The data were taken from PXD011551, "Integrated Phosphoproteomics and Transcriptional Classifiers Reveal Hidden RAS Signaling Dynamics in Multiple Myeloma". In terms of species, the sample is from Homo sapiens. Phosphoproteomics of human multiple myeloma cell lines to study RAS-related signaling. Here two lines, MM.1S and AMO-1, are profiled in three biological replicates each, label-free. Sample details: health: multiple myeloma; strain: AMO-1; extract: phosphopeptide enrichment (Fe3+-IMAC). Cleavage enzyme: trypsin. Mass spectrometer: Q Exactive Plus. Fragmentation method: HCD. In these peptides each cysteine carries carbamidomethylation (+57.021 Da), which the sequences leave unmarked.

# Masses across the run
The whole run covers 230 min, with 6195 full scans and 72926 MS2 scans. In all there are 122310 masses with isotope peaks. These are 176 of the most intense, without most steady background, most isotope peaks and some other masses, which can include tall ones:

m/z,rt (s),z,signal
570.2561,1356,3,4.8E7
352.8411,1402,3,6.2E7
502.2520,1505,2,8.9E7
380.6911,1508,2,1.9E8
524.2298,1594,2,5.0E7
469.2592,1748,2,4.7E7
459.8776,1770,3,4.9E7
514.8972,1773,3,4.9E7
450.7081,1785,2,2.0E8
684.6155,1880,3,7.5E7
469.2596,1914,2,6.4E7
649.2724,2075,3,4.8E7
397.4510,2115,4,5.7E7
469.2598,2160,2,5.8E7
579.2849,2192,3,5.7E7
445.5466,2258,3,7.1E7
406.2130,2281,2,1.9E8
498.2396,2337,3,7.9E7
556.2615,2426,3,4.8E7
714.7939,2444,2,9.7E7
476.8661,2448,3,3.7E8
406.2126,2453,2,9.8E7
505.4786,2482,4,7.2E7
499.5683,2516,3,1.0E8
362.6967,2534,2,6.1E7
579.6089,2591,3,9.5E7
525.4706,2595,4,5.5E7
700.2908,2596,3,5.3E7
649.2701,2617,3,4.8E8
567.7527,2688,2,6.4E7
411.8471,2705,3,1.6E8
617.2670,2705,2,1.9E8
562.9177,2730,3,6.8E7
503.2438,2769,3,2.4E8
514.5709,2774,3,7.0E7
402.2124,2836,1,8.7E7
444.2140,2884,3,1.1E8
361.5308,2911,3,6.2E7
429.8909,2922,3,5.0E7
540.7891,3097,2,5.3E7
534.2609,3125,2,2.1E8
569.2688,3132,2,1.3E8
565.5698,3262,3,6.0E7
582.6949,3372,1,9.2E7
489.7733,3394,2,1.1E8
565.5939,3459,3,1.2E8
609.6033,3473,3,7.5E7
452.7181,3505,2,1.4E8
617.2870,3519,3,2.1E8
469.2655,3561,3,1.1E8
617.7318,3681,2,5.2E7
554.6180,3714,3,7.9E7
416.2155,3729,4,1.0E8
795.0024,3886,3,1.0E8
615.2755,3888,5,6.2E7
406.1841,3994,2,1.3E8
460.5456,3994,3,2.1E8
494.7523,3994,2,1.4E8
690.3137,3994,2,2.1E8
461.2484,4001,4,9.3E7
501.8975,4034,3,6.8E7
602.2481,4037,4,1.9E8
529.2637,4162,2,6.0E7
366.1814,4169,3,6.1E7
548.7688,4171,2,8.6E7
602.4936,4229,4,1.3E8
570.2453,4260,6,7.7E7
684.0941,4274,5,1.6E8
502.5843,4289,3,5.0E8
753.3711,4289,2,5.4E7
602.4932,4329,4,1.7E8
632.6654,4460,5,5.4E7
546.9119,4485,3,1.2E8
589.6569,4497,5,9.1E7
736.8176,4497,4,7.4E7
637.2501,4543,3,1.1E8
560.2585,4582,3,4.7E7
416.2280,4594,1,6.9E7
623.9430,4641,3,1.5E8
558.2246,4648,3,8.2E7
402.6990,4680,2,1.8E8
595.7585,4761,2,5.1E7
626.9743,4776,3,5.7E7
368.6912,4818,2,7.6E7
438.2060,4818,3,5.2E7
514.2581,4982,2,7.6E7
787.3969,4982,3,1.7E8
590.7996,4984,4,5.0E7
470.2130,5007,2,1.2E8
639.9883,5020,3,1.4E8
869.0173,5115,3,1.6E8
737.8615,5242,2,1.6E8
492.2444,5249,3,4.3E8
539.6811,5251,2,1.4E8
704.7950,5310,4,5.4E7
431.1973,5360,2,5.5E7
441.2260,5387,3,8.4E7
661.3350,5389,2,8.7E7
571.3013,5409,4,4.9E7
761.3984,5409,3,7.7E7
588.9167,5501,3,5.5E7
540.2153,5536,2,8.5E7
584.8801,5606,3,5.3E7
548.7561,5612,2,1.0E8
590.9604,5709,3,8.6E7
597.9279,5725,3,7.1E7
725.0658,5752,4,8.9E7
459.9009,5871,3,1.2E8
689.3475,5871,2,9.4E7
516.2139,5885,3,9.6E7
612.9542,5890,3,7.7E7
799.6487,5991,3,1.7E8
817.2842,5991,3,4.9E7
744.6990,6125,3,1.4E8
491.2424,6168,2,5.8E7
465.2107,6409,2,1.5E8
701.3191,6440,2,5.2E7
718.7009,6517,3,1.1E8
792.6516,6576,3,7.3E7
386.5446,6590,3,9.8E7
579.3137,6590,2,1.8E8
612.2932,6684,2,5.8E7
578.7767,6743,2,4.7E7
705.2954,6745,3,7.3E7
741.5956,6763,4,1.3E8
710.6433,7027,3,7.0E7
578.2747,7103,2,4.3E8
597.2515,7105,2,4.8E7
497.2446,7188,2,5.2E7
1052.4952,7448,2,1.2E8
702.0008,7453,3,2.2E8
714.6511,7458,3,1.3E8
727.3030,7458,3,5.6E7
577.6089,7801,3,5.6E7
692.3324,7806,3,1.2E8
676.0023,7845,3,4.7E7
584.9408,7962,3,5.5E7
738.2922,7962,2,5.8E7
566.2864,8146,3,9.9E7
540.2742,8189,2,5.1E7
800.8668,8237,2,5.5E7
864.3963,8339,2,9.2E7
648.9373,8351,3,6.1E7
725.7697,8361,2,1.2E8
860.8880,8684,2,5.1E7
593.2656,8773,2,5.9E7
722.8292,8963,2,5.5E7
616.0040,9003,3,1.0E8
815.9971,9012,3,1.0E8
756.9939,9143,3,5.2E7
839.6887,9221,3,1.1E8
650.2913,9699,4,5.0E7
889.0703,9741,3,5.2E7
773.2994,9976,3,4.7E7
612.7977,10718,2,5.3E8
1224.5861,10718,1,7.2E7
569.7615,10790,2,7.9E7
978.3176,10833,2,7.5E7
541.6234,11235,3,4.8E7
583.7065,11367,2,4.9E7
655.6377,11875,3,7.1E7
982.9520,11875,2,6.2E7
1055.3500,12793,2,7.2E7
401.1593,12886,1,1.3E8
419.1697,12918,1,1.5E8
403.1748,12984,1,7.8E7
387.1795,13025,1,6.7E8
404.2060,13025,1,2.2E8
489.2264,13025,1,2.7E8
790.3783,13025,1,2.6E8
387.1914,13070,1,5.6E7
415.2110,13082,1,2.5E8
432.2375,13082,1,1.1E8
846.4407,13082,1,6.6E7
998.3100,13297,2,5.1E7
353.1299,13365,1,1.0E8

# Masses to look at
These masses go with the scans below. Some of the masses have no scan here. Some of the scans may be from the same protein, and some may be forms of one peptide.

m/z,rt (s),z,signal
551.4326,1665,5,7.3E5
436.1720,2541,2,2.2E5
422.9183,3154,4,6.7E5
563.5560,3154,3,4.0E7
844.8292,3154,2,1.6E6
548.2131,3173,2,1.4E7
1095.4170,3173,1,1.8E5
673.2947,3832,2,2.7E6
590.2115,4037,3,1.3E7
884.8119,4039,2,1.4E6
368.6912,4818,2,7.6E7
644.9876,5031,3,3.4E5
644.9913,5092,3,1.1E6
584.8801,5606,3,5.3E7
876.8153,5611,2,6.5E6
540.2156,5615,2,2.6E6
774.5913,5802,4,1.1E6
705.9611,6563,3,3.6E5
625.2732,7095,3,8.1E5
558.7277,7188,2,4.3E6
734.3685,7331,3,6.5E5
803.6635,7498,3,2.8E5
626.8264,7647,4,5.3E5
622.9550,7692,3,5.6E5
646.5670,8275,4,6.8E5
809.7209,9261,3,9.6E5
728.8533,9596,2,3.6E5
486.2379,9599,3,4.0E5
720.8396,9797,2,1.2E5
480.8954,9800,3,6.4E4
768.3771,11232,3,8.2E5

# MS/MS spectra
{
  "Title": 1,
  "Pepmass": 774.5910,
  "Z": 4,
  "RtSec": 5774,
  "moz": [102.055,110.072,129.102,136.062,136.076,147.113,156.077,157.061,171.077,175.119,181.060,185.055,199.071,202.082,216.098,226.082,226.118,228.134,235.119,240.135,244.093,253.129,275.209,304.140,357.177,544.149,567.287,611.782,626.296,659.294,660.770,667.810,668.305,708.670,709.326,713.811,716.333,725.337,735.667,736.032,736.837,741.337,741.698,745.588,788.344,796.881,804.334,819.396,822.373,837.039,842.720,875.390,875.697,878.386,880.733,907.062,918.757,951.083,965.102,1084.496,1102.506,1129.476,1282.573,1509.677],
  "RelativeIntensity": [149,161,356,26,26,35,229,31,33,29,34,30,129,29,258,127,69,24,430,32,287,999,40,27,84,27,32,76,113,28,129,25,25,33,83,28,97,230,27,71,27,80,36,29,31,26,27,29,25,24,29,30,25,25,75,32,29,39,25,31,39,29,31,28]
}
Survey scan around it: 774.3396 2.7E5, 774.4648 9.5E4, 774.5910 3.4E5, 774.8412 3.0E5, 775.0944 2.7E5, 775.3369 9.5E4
Plausible peptides:
- NELDS(ph)PHEEKQDKENHTESTVNSLPH with an M+1 precursor: 0.55
- NELDSPHEEKQDKENHTES(ph)TVNSLPH with an M+1 precursor: 0.15
- NELDSPHEEKQDKENHTEST(ph)VNSLPH with an M+1 precursor: 0.10
- NELDSPHEEKQDKENHT(ph)ESTVNSLPH with an M+1 precursor: 0.05
Positional isomers that this scan does not fully resolve.
Annotated peaks, assuming the first: {"156.08": "y1", "253.13": "y2", "567.29": "y5", "668.31": "y12^2", "796.88": "y14^2", "741.34": "y19^3", "819.40": "y21^3", "951.08": "y24^3", "244.09": "b2", "357.18": "b3", "235.12": "y2-18", "1102.51": "y19-18^2", "226.08": "b2-18", "216.10": "a2", "202.08": "int. NS", "102.06": "immonium E", "110.07": "immonium H"}

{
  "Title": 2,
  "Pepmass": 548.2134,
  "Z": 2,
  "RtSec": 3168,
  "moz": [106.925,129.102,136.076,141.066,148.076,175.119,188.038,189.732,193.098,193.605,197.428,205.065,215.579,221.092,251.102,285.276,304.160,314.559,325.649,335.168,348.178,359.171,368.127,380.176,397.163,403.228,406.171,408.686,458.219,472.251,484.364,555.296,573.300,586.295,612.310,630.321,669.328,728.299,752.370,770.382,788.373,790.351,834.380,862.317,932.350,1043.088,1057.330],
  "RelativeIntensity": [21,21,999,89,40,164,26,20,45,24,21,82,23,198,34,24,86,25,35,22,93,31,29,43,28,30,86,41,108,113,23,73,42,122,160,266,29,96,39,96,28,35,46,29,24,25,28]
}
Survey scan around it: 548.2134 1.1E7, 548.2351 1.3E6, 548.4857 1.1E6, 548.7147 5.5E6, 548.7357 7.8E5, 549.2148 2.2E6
Plausible peptides:
- YGM(ox)GTS(ph)VER: 0.95
Annotated peaks: {"175.12": "y1", "304.16": "y2", "403.23": "y3", "728.30": "y6", "932.35": "y8", "221.09": "b2", "368.13": "b3", "472.25": "y4-98", "573.30": "y5-98", "630.32": "y6-98", "834.38": "y8-98", "193.10": "a2", "205.07": "int. GM(ox)", "136.08": "immonium Y"}

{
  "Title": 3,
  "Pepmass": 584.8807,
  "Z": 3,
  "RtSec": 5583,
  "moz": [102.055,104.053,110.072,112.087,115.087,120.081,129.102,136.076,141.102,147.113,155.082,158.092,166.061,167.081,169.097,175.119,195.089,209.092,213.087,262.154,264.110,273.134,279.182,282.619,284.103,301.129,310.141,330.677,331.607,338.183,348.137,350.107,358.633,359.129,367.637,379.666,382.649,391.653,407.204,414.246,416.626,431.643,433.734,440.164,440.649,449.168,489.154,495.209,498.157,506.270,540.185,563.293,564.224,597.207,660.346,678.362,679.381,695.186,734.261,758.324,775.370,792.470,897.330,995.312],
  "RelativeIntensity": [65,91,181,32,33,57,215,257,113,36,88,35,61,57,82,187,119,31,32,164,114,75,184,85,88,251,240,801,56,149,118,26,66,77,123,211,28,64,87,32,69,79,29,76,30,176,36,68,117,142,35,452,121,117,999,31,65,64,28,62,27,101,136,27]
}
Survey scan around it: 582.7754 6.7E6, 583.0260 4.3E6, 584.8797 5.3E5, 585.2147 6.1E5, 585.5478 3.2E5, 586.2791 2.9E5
Plausible peptides:
- YHGHS(ph)MSDPGVS(ph)YR: 0.98
Annotated peaks: {"175.12": "y1", "338.18": "y2", "758.32": "y6", "379.67": "y6^2", "301.13": "b2", "495.21": "b4", "331.61": "b5^2", "440.65": "b7^2", "995.31": "b8", "498.16": "b8^2", "158.09": "y1-17", "407.20": "y3-98", "506.27": "y4-98", "563.29": "y5-98", "660.35": "y6-98", "330.68": "y6-98^2", "775.37": "y7-98", "282.62": "b5-98^2", "348.14": "b6-98^2", "391.65": "b7-98^2", "431.64": "b7-18^2", "897.33": "b8-98", "449.17": "b8-98^2", "489.15": "b8-18^2", "273.13": "a2", "155.08": "int. PG", "195.09": "int. HG", "213.09": "int. DP", "104.05": "immonium M", "110.07": "immonium H", "112.09": "immonium R-17", "136.08": "immonium Y"}

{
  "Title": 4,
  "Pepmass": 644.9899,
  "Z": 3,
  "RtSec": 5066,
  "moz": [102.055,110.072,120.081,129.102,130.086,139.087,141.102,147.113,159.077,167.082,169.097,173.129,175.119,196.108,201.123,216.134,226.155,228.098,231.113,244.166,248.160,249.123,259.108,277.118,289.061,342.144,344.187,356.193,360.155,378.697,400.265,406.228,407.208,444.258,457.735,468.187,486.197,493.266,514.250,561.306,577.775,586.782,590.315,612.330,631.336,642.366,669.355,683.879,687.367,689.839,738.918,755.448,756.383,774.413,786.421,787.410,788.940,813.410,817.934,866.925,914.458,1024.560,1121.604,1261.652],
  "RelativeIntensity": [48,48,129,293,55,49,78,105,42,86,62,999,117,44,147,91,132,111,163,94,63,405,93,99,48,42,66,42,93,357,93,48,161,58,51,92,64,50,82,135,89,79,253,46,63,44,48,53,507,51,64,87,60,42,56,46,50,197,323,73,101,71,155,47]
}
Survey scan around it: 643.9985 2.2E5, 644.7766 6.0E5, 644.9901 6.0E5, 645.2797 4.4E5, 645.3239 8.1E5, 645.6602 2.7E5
Plausible peptides:
- SISASKAS(ph)PPGDLQNPKR: 0.98
Annotated peaks: {"175.12": "y1", "400.27": "y3", "642.37": "y5", "755.45": "y6", "1024.56": "y9", "1121.60": "y10", "561.31": "y10^2", "866.93": "y16^2", "201.12": "b2", "1261.65": "y12-98", "631.34": "y12-98^2", "774.41": "y15-98^2", "817.93": "y16-98^2", "914.46": "y17-18^2", "173.13": "a2", "612.33": "precursor-98^3", "356.19": "int. LQN"}

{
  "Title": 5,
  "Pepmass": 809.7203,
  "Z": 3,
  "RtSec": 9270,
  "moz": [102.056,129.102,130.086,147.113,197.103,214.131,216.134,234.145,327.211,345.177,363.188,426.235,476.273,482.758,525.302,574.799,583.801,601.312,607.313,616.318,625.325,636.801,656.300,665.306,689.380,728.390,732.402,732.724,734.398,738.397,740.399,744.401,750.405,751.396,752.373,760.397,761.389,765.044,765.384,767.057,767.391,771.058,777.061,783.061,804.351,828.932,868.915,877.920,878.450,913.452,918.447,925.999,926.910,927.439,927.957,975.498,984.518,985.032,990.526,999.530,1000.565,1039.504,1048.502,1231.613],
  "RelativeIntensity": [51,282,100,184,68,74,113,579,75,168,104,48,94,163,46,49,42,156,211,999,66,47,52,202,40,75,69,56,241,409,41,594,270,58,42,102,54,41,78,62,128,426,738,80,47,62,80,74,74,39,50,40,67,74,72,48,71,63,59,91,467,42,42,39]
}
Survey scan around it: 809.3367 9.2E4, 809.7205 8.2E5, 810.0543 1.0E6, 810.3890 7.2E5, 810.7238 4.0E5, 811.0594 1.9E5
Plausible peptides:
- GRLPNNSS(ph)RPST(ph)PTINVLESK: 0.55
- GRLPNNS(ph)SRPST(ph)PTINVLESK: 0.35
Positional isomers that this scan does not fully resolve.
Annotated peaks, assuming the first: {"147.11": "y1", "234.15": "y2", "363.19": "y3", "476.27": "y4", "689.38": "y6", "1000.57": "y9", "761.39": "y13^2", "214.13": "b2", "327.21": "b3", "926.91": "b16^2", "129.10": "y1-18", "130.09": "y1-17", "216.13": "y2-18", "345.18": "y3-18", "752.37": "y13-18^2", "197.10": "b2-17", "482.76": "b9-98^2", "574.80": "b11-98^2", "665.31": "b12-98^2", "877.92": "b16-98^2", "777.06": "precursor-98^3", "426.24": "int. PTIN", "525.30": "int. PTINV", "102.06": "immonium E"}

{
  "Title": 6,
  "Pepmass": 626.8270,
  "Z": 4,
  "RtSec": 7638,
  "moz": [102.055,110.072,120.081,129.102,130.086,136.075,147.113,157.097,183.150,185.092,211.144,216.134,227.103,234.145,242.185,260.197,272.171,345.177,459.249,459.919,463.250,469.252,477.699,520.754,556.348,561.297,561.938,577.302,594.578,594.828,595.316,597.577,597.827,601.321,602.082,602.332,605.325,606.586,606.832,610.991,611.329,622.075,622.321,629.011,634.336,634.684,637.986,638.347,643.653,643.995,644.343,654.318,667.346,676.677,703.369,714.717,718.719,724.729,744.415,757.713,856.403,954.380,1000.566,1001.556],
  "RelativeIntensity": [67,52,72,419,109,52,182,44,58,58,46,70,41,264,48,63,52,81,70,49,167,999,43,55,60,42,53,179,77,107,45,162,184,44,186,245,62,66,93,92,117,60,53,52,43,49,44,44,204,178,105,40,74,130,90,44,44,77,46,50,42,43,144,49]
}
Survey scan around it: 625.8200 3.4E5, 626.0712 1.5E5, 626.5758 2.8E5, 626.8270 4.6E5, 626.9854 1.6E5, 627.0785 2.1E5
Plausible peptides:
- RGRLPNNSSRPST(ph)PTINVLESK with an M+1 precursor: 0.25
- RGRLPNNSS(ph)RPSTPTINVLESK with an M+1 precursor: 0.25
- RGRLPNNS(ph)SRPSTPTINVLESK with an M+1 precursor: 0.20
- RGRLPNNSSRPS(ph)TPTINVLESK with an M+1 precursor: 0.15
Positional isomers that this scan does not fully resolve.
Annotated peaks, assuming the first: {"147.11": "y1", "234.15": "y2", "1000.57": "y9", "643.65": "b17^3", "676.68": "b18^3", "129.10": "y1-18", "130.09": "y1-17", "216.13": "y2-18", "345.18": "y3-18", "459.25": "y4-17", "561.30": "b10-17^2", "703.37": "b13-98^2", "602.08": "precursor-98^4", "622.08": "precursor-18^4", "622.32": "precursor-17^4", "102.06": "immonium E", "602.33": "precursor-98^4+i"}

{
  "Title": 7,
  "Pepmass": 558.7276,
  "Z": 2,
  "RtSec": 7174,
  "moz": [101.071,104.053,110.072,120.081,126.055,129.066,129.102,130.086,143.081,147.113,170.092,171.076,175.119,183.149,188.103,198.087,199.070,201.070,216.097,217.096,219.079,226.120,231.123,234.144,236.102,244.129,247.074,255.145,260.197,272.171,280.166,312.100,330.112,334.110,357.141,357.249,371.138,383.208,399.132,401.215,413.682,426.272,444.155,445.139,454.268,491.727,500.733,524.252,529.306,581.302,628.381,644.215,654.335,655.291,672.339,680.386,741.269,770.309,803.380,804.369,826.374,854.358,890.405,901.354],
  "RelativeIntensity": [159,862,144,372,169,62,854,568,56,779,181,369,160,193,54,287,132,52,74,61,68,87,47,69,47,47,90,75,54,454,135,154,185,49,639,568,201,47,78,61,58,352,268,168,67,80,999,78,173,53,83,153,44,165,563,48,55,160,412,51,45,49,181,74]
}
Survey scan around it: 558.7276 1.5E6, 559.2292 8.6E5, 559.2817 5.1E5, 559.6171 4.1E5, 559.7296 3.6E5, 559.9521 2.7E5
Plausible peptides:
- QSMDMS(ph)PIK: 0.99
Annotated peaks: {"147.11": "y1", "260.20": "y2", "357.25": "y3", "524.25": "y4", "655.29": "y5", "770.31": "y6", "901.35": "y7", "216.10": "b2", "129.10": "y1-18", "130.09": "y1-17", "426.27": "y4-98", "672.34": "y6-98", "803.38": "y7-98", "890.41": "y8-98", "198.09": "b2-18", "199.07": "b2-17", "330.11": "b3-17", "444.16": "b4-18", "445.14": "b4-17", "101.07": "a1", "188.10": "a2", "201.07": "int. SM-18", "219.08": "int. SM", "247.07": "int. MD", "104.05": "immonium M"}

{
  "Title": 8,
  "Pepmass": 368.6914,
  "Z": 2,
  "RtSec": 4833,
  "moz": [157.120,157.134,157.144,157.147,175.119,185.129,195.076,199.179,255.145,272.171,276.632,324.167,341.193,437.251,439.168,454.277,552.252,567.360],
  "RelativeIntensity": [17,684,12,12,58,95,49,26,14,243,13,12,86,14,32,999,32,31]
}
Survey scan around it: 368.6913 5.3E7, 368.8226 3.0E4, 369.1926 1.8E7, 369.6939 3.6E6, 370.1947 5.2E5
Plausible peptides: none found

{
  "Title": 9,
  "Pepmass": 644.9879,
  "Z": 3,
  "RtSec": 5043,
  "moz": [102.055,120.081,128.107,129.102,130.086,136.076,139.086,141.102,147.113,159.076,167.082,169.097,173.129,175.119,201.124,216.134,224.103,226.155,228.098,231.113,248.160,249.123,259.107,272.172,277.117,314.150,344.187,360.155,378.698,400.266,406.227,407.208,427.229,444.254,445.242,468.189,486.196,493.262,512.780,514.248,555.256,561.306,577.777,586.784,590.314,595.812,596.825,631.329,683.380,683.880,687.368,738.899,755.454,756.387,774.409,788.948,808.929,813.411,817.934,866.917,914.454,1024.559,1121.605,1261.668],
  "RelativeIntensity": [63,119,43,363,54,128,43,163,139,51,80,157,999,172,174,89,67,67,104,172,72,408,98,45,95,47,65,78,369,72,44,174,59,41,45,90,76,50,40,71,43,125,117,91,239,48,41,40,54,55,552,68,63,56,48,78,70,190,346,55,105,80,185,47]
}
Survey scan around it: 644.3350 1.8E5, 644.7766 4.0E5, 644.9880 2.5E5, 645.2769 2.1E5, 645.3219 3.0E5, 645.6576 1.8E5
The same precursor as scan 4 and at about the same time. Shared peaks include scan 4's b2, y1, y3, y6, y9, y10, y10^2 and y16^2.
Plausible peptides:
- SISASKAS(ph)PPGDLQNPKR: 0.98
Annotated peaks: {"175.12": "y1", "400.27": "y3", "755.45": "y6", "1024.56": "y9", "512.78": "y9^2", "1121.61": "y10", "561.31": "y10^2", "866.92": "y16^2", "201.12": "b2", "427.23": "y7-17^2", "595.81": "y11-98^2", "1261.67": "y12-98", "631.33": "y12-98^2", "738.90": "y14-98^2", "774.41": "y15-98^2", "817.93": "y16-98^2", "914.45": "y17-18^2", "173.13": "a2"}

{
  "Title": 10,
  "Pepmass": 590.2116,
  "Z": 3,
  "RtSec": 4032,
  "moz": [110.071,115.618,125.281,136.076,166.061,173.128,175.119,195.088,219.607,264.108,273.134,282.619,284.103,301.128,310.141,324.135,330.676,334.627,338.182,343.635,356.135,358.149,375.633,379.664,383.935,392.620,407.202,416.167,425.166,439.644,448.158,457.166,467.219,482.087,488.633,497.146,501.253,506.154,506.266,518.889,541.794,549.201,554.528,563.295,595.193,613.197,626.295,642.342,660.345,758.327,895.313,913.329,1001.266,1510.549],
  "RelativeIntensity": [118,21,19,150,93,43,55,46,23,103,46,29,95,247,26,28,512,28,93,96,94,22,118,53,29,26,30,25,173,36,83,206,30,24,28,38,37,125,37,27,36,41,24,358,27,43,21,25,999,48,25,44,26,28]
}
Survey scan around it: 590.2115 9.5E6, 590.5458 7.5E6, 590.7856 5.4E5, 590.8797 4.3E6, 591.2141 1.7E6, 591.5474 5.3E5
Against scan 3, this peptide measures about 15.99 Da heavier. The peaks in common include scan 3's b2, y1, y2, y6 and y6^2. Moved by the same mass, divided by the ion's charge: scan 3's b8^2 to 506.15.
Plausible peptides:
- YHGHS(ph)M(ox)SDPGVS(ph)YR: 0.98
Annotated peaks: {"175.12": "y1", "338.18": "y2", "758.33": "y6", "379.66": "y6^2", "301.13": "b2", "358.15": "b3", "506.15": "b8^2", "407.20": "y3-98", "506.27": "y4-98", "563.30": "y5-98", "660.35": "y6-98", "330.68": "y6-98^2", "282.62": "b5-98^2", "356.14": "b6-98^2", "913.33": "b8-98", "457.17": "b8-98^2", "497.15": "b8-18^2", "273.13": "a2", "195.09": "int. HG", "110.07": "immonium H", "136.08": "immonium Y"}

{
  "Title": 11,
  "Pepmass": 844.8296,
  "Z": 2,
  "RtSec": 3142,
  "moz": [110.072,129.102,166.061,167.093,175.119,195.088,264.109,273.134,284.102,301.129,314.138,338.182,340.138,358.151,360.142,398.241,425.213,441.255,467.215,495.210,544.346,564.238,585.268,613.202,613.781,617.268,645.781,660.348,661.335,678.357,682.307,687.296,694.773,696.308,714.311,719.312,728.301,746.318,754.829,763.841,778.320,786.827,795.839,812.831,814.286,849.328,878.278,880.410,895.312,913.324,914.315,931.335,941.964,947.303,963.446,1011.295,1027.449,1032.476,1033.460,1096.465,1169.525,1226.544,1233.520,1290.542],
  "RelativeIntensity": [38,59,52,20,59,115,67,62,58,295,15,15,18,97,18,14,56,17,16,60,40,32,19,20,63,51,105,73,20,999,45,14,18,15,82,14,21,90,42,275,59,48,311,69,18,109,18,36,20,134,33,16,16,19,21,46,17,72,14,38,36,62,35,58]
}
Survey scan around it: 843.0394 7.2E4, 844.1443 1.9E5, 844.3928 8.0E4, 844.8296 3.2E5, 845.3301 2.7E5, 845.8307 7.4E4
Relative to scan 10, the neutral mass is about 79.97 Da lighter. Shared peaks include that scan's b2, b3, y1 and y2. Moved by the same mass: scan 10's y6 to 678.36.
Plausible peptides:
- YHGHS(ph)M(ox)SDPGVSYR: 0.99
Annotated peaks: {"175.12": "y1", "338.18": "y2", "425.21": "y3", "678.36": "y6", "880.41": "y8", "1027.45": "y9", "694.77": "y12^2", "301.13": "b2", "358.15": "b3", "495.21": "b4", "1011.30": "b8", "660.35": "y6-18", "661.34": "y6-17", "963.45": "y9-64", "1096.47": "y10-98", "1233.52": "y11-98", "617.27": "y11-98^2", "1290.54": "y12-98", "645.78": "y12-98^2", "714.31": "y13-98^2", "340.14": "b3-18", "913.32": "b8-98", "947.30": "b8-64", "273.13": "a2", "467.22": "a4", "795.84": "precursor-98^2", "812.83": "precursor-64^2", "167.09": "int. HG-28", "195.09": "int. HG", "110.07": "immonium H"}

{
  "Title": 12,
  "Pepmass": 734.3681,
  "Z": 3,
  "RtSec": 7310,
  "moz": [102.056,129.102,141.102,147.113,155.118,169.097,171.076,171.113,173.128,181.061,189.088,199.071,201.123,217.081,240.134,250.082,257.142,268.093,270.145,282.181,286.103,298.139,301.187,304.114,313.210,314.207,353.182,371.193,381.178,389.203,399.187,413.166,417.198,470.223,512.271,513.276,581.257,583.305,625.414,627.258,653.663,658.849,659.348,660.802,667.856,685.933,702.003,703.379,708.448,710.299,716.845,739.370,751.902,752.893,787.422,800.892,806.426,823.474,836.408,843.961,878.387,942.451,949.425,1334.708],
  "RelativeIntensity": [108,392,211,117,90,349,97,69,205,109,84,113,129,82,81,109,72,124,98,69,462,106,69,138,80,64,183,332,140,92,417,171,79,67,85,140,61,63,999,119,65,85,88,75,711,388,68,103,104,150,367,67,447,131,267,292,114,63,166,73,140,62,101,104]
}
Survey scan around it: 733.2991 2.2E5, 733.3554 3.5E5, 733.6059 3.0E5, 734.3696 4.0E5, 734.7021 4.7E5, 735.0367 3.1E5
Plausible peptides:
- ESSIIAPAPAEDVDT(ph)PPRKK: 0.99
Annotated peaks: {"147.11": "y1", "625.41": "y5", "313.21": "y5^2", "806.43": "y6", "716.85": "y12^2", "800.89": "y14^2", "836.41": "y15^2", "217.08": "b2", "304.11": "b3", "417.20": "b4", "129.10": "y1-18", "708.45": "y6-98", "823.47": "y7-98", "1334.71": "y12-98", "667.86": "y12-98^2", "703.38": "y13-98^2", "751.90": "y14-98^2", "787.42": "y15-98^2", "843.96": "y16-98^2", "199.07": "b2-18", "286.10": "b3-18", "399.19": "b4-18", "512.27": "b5-18", "583.31": "b6-18", "102.06": "a1", "189.09": "a2", "389.20": "a4", "141.10": "int. AP-28", "169.10": "int. AP", "173.13": "int. SI-28", "201.12": "int. SI", "240.13": "int. APA", "282.18": "int. IAP", "298.14": "int. PAE", "314.21": "int. SII", "413.17": "int. PAED", "581.26": "int. PAPAED", "627.26": "int. PAEDVD"}

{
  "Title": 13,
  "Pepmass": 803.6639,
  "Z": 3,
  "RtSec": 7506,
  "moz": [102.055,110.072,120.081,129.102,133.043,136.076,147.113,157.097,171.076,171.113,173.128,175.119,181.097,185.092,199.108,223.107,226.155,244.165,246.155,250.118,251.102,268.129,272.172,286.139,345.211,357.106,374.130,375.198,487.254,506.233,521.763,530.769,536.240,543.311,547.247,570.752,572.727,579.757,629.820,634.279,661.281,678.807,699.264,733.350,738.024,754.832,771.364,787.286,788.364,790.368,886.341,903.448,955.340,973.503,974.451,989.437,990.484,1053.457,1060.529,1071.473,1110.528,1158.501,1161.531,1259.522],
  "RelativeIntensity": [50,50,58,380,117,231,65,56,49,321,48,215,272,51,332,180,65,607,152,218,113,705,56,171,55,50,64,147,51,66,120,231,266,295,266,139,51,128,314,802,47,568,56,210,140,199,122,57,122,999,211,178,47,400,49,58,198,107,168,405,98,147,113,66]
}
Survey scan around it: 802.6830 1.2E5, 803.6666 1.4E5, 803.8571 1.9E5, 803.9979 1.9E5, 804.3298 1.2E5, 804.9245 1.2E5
Plausible peptides:
- ARYDS(ph)GGVSNGDCSLGVSGDEAR: 0.99
Annotated peaks: {"175.12": "y1", "246.16": "y2", "375.20": "y3", "547.25": "y5", "634.28": "y6", "733.35": "y7", "790.37": "y8", "903.45": "y9", "990.48": "y10", "506.23": "b4", "787.29": "b7", "886.34": "b8", "572.73": "b11^2", "788.36": "b8-98", "989.44": "b10-98", "374.13": "int. SNGD", "102.06": "immonium E", "133.04": "immonium C(cam)", "136.08": "immonium Y"}

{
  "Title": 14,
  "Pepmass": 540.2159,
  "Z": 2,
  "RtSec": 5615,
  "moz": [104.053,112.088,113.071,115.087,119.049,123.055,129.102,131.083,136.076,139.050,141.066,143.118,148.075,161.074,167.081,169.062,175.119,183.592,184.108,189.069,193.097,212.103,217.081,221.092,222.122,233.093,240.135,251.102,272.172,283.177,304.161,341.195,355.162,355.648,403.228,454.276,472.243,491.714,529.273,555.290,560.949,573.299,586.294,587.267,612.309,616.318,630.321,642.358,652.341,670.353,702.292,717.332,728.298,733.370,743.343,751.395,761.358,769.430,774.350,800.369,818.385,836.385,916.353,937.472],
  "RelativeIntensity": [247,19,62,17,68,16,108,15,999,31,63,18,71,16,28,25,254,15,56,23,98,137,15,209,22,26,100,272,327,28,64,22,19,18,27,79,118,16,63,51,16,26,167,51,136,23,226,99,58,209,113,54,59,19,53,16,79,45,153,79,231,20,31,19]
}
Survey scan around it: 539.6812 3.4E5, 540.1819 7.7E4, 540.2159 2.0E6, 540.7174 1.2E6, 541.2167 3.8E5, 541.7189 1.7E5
Compared with scan 2, the neutral mass is about 15.99 Da lighter. Recurring here: that scan's b2, y1, y2, y3 and y6. Shifted by that mass: that scan's y8 to 916.35.
Plausible peptides:
- YGMGTS(ph)VER: 0.85
- YGMGT(ph)SVER: 0.15
Positional isomers that this scan does not fully resolve.
Annotated peaks, assuming the first: {"175.12": "y1", "304.16": "y2", "403.23": "y3", "728.30": "y6", "916.35": "y8", "221.09": "b2", "573.30": "y5-98", "630.32": "y6-98", "355.65": "y6-18^2", "761.36": "y7-98", "818.39": "y8-98", "193.10": "a2", "161.07": "int. GM-28", "189.07": "int. GM", "104.05": "immonium M", "112.09": "immonium R-17", "136.08": "immonium Y"}

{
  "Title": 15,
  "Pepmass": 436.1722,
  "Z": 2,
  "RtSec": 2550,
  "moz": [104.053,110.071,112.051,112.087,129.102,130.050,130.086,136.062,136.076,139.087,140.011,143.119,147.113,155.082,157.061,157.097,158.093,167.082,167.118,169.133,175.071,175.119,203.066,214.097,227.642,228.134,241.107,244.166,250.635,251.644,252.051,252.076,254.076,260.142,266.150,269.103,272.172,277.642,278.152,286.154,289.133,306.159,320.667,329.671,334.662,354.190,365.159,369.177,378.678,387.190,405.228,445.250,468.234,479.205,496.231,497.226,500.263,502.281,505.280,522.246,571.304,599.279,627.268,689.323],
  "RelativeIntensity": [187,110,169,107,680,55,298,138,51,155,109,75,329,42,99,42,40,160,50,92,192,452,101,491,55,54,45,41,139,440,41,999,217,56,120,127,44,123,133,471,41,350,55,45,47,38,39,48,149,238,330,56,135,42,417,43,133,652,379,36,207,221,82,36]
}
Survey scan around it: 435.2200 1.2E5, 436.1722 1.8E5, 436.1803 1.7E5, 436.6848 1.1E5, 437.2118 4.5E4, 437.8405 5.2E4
Plausible peptides:
- DSS(ph)PVMR: 0.99
Annotated peaks: {"175.12": "y1", "306.16": "y2", "405.23": "y3", "502.28": "y4", "251.64": "y4^2", "203.07": "b2", "158.09": "y1-17", "289.13": "y2-17", "571.30": "y5-98", "286.15": "y5-98^2", "329.67": "y6-98^2", "175.07": "a2", "104.05": "immonium M", "112.09": "immonium R-17"}

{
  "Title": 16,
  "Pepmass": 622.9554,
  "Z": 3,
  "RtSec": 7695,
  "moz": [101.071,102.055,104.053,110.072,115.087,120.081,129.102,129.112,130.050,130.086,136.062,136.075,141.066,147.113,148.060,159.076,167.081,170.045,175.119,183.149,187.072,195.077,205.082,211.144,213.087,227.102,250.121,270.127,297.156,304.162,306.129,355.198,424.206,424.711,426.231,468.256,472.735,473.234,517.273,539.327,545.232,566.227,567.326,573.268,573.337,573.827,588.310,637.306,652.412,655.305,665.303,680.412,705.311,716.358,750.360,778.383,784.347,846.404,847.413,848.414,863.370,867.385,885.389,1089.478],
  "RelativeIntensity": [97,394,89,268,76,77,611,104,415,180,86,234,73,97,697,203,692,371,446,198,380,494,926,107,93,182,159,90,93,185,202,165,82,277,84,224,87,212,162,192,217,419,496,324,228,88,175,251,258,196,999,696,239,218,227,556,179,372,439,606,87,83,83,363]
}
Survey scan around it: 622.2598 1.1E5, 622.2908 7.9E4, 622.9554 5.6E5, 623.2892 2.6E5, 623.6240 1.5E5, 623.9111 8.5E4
Plausible peptides:
- RS(ph)LEVIPEKANDETGE: 0.90
Annotated peaks: {"148.06": "y1", "205.08": "y2", "306.13": "y3", "863.37": "y8", "1089.48": "y10", "545.23": "y10^2", "566.23": "b4", "665.30": "b5", "778.38": "b6", "130.05": "y1-18", "187.07": "y2-18", "468.26": "b4-98", "567.33": "b5-98", "680.41": "b6-98", "129.11": "a1", "637.31": "a5", "355.20": "int. PEK", "426.23": "int. PEKA", "655.31": "int. PEKAND", "102.06": "immonium E"}

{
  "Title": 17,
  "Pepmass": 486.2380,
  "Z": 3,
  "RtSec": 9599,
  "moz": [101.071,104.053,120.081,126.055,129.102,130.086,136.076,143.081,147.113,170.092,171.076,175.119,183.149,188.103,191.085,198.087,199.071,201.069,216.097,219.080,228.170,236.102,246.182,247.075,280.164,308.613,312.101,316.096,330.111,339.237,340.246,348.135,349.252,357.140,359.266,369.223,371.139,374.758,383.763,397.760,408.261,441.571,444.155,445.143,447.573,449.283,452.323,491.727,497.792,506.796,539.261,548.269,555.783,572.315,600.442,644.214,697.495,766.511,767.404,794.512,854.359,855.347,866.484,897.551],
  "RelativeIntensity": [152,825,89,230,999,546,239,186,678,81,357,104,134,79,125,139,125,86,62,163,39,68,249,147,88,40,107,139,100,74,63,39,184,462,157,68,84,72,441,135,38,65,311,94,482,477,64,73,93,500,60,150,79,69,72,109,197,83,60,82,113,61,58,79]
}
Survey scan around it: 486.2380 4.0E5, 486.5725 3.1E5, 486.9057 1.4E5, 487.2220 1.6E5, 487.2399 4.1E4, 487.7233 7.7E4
Relative to scan 7, the neutral mass is about 340.25 Da heavier. Shared peaks include scan 7's b2 and y1. Shifted by that mass: scan 7's y2 to 600.44 (y5 here), y3 to 697.50 (y6 here).
Plausible peptides:
- QSMDMS(ph)PIKIVK: 0.99
Annotated peaks: {"147.11": "y1", "246.18": "y2", "359.27": "y3", "600.44": "y5", "697.50": "y6", "349.25": "y6^2", "555.78": "y9^2", "216.10": "b2", "129.10": "y1-18", "130.09": "y1-17", "228.17": "y2-18", "766.51": "y7-98", "383.76": "y7-98^2", "897.55": "y8-98", "449.28": "y8-98^2", "506.80": "y9-98^2", "572.32": "y10-98^2", "198.09": "b2-18", "199.07": "b2-17", "330.11": "b3-17", "444.16": "b4-18", "445.14": "b4-17", "101.07": "a1", "188.10": "a2", "191.09": "int. SM-28", "201.07": "int. SM-18", "219.08": "int. SM", "247.08": "int. MD", "339.24": "int. PIK", "452.32": "int. PIKI", "104.05": "immonium M"}

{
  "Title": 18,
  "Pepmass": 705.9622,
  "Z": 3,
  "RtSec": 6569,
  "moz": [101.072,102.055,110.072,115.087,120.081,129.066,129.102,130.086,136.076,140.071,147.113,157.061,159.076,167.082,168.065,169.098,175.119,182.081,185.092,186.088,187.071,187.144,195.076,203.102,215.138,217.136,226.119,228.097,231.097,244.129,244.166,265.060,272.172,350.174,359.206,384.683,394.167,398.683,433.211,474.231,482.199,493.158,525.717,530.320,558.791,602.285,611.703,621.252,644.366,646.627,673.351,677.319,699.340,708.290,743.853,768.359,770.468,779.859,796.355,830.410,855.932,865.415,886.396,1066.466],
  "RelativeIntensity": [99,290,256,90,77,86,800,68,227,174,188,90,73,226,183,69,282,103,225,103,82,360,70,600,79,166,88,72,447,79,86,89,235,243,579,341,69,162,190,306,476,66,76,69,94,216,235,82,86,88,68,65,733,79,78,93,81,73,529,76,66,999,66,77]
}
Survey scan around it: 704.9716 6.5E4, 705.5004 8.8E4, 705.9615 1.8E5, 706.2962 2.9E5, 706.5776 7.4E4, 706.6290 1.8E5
Plausible peptides:
- TEM(ox)DKSPFNSPS(ph)PQDSPR: 0.99
Annotated peaks: {"175.12": "y1", "272.17": "y2", "359.21": "y3", "474.23": "y4", "602.29": "y5", "699.34": "y6", "350.17": "y6^2", "482.20": "y8^2", "525.72": "y9^2", "231.10": "b2", "493.16": "b4", "621.25": "b5", "708.29": "b6", "768.36": "y7-98", "384.68": "y7-98^2", "865.42": "y8-98", "433.21": "y8-98^2", "394.17": "b7-18^2", "203.10": "a2", "167.08": "int. SP-18", "185.09": "int. SP", "226.12": "int. PQ", "244.13": "int. DK", "265.06": "int. PS(ph)", "101.07": "immonium Q", "102.06": "immonium E", "120.08": "immonium F"}

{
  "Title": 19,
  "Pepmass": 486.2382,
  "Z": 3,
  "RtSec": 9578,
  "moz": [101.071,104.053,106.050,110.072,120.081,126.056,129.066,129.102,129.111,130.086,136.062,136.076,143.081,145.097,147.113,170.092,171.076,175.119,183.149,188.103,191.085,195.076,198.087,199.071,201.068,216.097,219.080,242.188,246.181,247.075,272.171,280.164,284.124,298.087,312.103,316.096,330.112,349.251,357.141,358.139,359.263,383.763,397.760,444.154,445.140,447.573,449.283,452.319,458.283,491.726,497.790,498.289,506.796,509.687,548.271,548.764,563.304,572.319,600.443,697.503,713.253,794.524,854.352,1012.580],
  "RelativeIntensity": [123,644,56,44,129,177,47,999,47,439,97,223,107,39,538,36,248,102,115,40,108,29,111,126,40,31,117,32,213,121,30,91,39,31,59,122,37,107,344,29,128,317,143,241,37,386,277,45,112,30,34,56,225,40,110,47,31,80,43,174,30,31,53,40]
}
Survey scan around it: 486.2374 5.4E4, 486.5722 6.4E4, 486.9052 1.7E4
The same precursor as scan 17 and at about the same time. The peaks in common include scan 17's b2, y1, y2, y3, y5 and y6^2.
Plausible peptides:
- QSMDMS(ph)PIKIVK: 0.99
Annotated peaks: {"147.11": "y1", "246.18": "y2", "359.26": "y3", "600.44": "y5", "349.25": "y6^2", "216.10": "b2", "129.10": "y1-18", "130.09": "y1-17", "383.76": "y7-98^2", "449.28": "y8-98^2", "1012.58": "y9-98", "506.80": "y9-98^2", "572.32": "y10-98^2", "198.09": "b2-18", "199.07": "b2-17", "330.11": "b3-17", "444.15": "b4-18", "445.14": "b4-17", "101.07": "a1", "188.10": "a2", "191.09": "int. SM-28", "201.07": "int. SM-18", "219.08": "int. SM", "242.19": "int. IK", "247.08": "int. MD", "452.32": "int. PIKI", "104.05": "immonium M"}

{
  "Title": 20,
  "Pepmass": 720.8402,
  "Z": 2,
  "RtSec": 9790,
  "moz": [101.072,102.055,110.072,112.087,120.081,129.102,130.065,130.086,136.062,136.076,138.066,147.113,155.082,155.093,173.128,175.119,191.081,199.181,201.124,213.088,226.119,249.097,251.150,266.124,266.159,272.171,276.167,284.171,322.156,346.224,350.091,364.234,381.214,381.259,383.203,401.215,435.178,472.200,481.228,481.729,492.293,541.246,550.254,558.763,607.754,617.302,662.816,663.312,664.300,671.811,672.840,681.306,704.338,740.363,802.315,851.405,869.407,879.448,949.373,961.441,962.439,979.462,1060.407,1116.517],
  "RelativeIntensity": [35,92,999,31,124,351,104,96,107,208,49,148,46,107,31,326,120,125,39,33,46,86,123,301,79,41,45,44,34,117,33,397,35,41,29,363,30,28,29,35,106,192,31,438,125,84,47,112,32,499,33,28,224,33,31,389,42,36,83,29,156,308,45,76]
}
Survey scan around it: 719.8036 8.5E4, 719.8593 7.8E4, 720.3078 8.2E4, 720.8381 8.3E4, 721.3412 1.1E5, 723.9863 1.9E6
Plausible peptides:
- LLHQFSFS(ph)PER: 0.90
Annotated peaks: {"175.12": "y1", "401.22": "y3", "802.32": "y6", "607.75": "y9^2", "664.30": "y10^2", "364.23": "b3", "492.29": "b4", "383.20": "y3-18", "617.30": "y5-98", "704.34": "y6-98", "851.41": "y7-98", "979.46": "y8-98", "1060.41": "y8-17", "1116.52": "y9-98", "558.76": "y9-98^2", "346.22": "b3-18", "199.18": "a2", "251.15": "int. LH", "266.12": "int. HQ", "101.07": "immonium Q", "102.06": "immonium E", "110.07": "immonium H", "112.09": "immonium R-17", "120.08": "immonium F"}

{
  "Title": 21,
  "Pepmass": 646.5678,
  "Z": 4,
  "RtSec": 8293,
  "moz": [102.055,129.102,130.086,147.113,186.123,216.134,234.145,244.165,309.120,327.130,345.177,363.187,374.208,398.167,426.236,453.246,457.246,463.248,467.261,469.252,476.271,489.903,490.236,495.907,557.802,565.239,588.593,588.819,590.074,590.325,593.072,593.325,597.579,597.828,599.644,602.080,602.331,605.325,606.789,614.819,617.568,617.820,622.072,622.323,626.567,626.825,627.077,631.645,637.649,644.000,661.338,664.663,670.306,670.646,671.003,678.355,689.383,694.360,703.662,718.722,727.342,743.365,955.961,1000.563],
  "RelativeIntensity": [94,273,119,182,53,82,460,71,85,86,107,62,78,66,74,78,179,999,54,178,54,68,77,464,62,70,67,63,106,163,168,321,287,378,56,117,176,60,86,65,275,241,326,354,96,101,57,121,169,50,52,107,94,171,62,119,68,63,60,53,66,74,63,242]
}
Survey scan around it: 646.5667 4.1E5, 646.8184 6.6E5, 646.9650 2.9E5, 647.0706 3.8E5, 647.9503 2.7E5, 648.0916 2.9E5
Plausible peptides:
- RGRLPNNSSRPS(ph)T(ph)PTINVLESK: 0.20
- RGRLPNNSS(ph)RPST(ph)PTINVLESK: 0.15
- RGRLPNNS(ph)SRPST(ph)PTINVLESK: 0.15
- RGRLPNNS(ph)S(ph)RPSTPTINVLESK: 0.10
Positional isomers that this scan does not fully resolve.
Annotated peaks, assuming the first: {"147.11": "y1", "234.15": "y2", "363.19": "y3", "476.27": "y4", "689.38": "y6", "1000.56": "y9", "670.31": "b17^3", "129.10": "y1-18", "130.09": "y1-17", "216.13": "y2-18", "345.18": "y3-18", "955.96": "b17-98^2", "622.07": "precursor-98^4", "426.24": "int. PTIN", "102.06": "immonium E", "622.32": "precursor-98^4+i", "670.65": "b17^3+i"}

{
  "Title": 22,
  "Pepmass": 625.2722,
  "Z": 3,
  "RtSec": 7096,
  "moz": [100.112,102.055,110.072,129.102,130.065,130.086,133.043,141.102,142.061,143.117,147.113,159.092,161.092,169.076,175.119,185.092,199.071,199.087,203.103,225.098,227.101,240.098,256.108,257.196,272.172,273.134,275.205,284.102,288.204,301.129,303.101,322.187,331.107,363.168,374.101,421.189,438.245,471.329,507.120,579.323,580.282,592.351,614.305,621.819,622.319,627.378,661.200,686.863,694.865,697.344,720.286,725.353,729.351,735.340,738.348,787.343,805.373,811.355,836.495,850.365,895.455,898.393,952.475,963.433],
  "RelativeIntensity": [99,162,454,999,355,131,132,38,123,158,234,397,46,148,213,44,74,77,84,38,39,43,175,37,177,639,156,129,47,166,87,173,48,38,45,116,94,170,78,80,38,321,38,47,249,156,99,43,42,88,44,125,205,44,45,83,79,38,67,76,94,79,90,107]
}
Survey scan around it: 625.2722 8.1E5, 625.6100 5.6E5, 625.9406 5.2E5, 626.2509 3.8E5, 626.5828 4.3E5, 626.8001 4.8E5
Plausible peptides:
- NWTEDM(ox)EGGISS(ph)PVKK: 0.75
- NWTEDM(ox)EGGIS(ph)SPVKK: 0.10
Positional isomers that this scan does not fully resolve.
Annotated peaks, assuming the first: {"147.11": "y1", "275.21": "y2", "471.33": "y4", "725.35": "y6", "895.46": "y8", "952.48": "y9", "787.34": "y14^2", "301.13": "b2", "129.10": "y1-18", "130.09": "y1-17", "257.20": "y2-18", "627.38": "y6-98", "738.35": "y14-98^2", "284.10": "b2-17", "273.13": "a2", "102.06": "immonium E", "159.09": "immonium W"}

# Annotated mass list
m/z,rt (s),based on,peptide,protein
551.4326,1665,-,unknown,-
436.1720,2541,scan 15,DSS(ph)PVMR,RBL2
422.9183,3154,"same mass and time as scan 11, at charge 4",YHGHS(ph)M(ox)SDPGVSYR,PDHA1 (or a close relative)
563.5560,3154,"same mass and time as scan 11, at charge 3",YHGHS(ph)M(ox)SDPGVSYR,PDHA1 (or a close relative)
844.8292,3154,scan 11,YHGHS(ph)M(ox)SDPGVSYR,PDHA1 (or a close relative)
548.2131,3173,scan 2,YGM(ox)GTS(ph)VER,PDHA1
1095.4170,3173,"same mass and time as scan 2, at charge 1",YGM(ox)GTS(ph)VER,PDHA1
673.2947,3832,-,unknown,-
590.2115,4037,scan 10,YHGHS(ph)M(ox)SDPGVS(ph)YR,PDHA1 (or a close relative)
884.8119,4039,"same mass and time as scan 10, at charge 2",YHGHS(ph)M(ox)SDPGVS(ph)YR,PDHA1 (or a close relative)
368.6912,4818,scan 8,unknown,-
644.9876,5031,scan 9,SISASKAS(ph)PPGDLQNPKR,DFFA
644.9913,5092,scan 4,SISASKAS(ph)PPGDLQNPKR,DFFA
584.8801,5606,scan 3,YHGHS(ph)MSDPGVS(ph)YR,PDHA1 (or a close relative)
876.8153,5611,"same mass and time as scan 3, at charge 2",YHGHS(ph)MSDPGVS(ph)YR,PDHA1 (or a close relative)
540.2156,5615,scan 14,YGMGTS(ph)VER (site uncertain),PDHA1
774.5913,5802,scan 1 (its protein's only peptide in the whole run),NELDS(ph)PHEEKQDKENHTESTVNSLPH with an M+1 precursor (site uncertain),TRMT10A (rests on one peptide)
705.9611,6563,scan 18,TEM(ox)DKSPFNSPS(ph)PQDSPR,NFIC
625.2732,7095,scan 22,NWTEDM(ox)EGGISS(ph)PVKK (site uncertain),NFIC
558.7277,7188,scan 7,QSMDMS(ph)PIK,DHX8
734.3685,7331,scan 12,ESSIIAPAPAEDVDT(ph)PPRKK,EZH2
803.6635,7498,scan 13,ARYDS(ph)GGVSNGDCSLGVSGDEAR,PLCL2
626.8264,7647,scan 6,RGRLPNNSSRPST(ph)PTINVLESK with an M+1 precursor (site uncertain),EZH2
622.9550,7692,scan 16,RS(ph)LEVIPEKANDETGE,PLCL2
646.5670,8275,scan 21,RGRLPNNSSRPS(ph)T(ph)PTINVLESK (only a guess),"EZH2, if the peptide is right"
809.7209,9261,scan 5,GRLPNNSS(ph)RPST(ph)PTINVLESK (site uncertain),EZH2
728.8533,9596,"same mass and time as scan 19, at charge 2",QSMDMS(ph)PIKIVK,DHX8
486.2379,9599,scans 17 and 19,QSMDMS(ph)PIKIVK,DHX8
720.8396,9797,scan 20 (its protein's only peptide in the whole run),LLHQFSFS(ph)PER,ANAPC2 (rests on one peptide)
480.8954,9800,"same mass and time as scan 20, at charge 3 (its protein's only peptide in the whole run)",LLHQFSFS(ph)PER,ANAPC2 (rests on one peptide)
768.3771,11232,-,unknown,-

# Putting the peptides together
- Scans 2, 3, 10, 11 and 14: 2 peptides of Pyruvate dehydrogenase E1 component subunit alpha, somatic form, mitochondrial (PDHA1, P08559). These scans cover residues 227-235 and 289-302 of its 390 residues. 1 of the peptides could also come from a close relative.
- Scans 5, 6 and 12: 3 peptides of Histone-lysine N-methyltransferase EZH2 (EZH2, Q15910). These scans cover residues 355-376 and 473-492 of its 746 residues. Scan 21 may belong here too.
- Scans 7, 17 and 19: 2 peptides of ATP-dependent RNA helicase DHX8 (DHX8, Q14562). These scans cover residues 455-466 of its 1220 residues.
- Scans 13 and 16: 2 peptides of Inactive phospholipase C-like protein 2 (PLCL2, Q9UPR0). These scans cover residues 47-69 and 1112-1127 of its 1127 residues.
- Scans 18 and 22: 2 peptides of Nuclear factor 1 C-type (NFIC, P08651). These scans cover residues 312-345 of its 508 residues.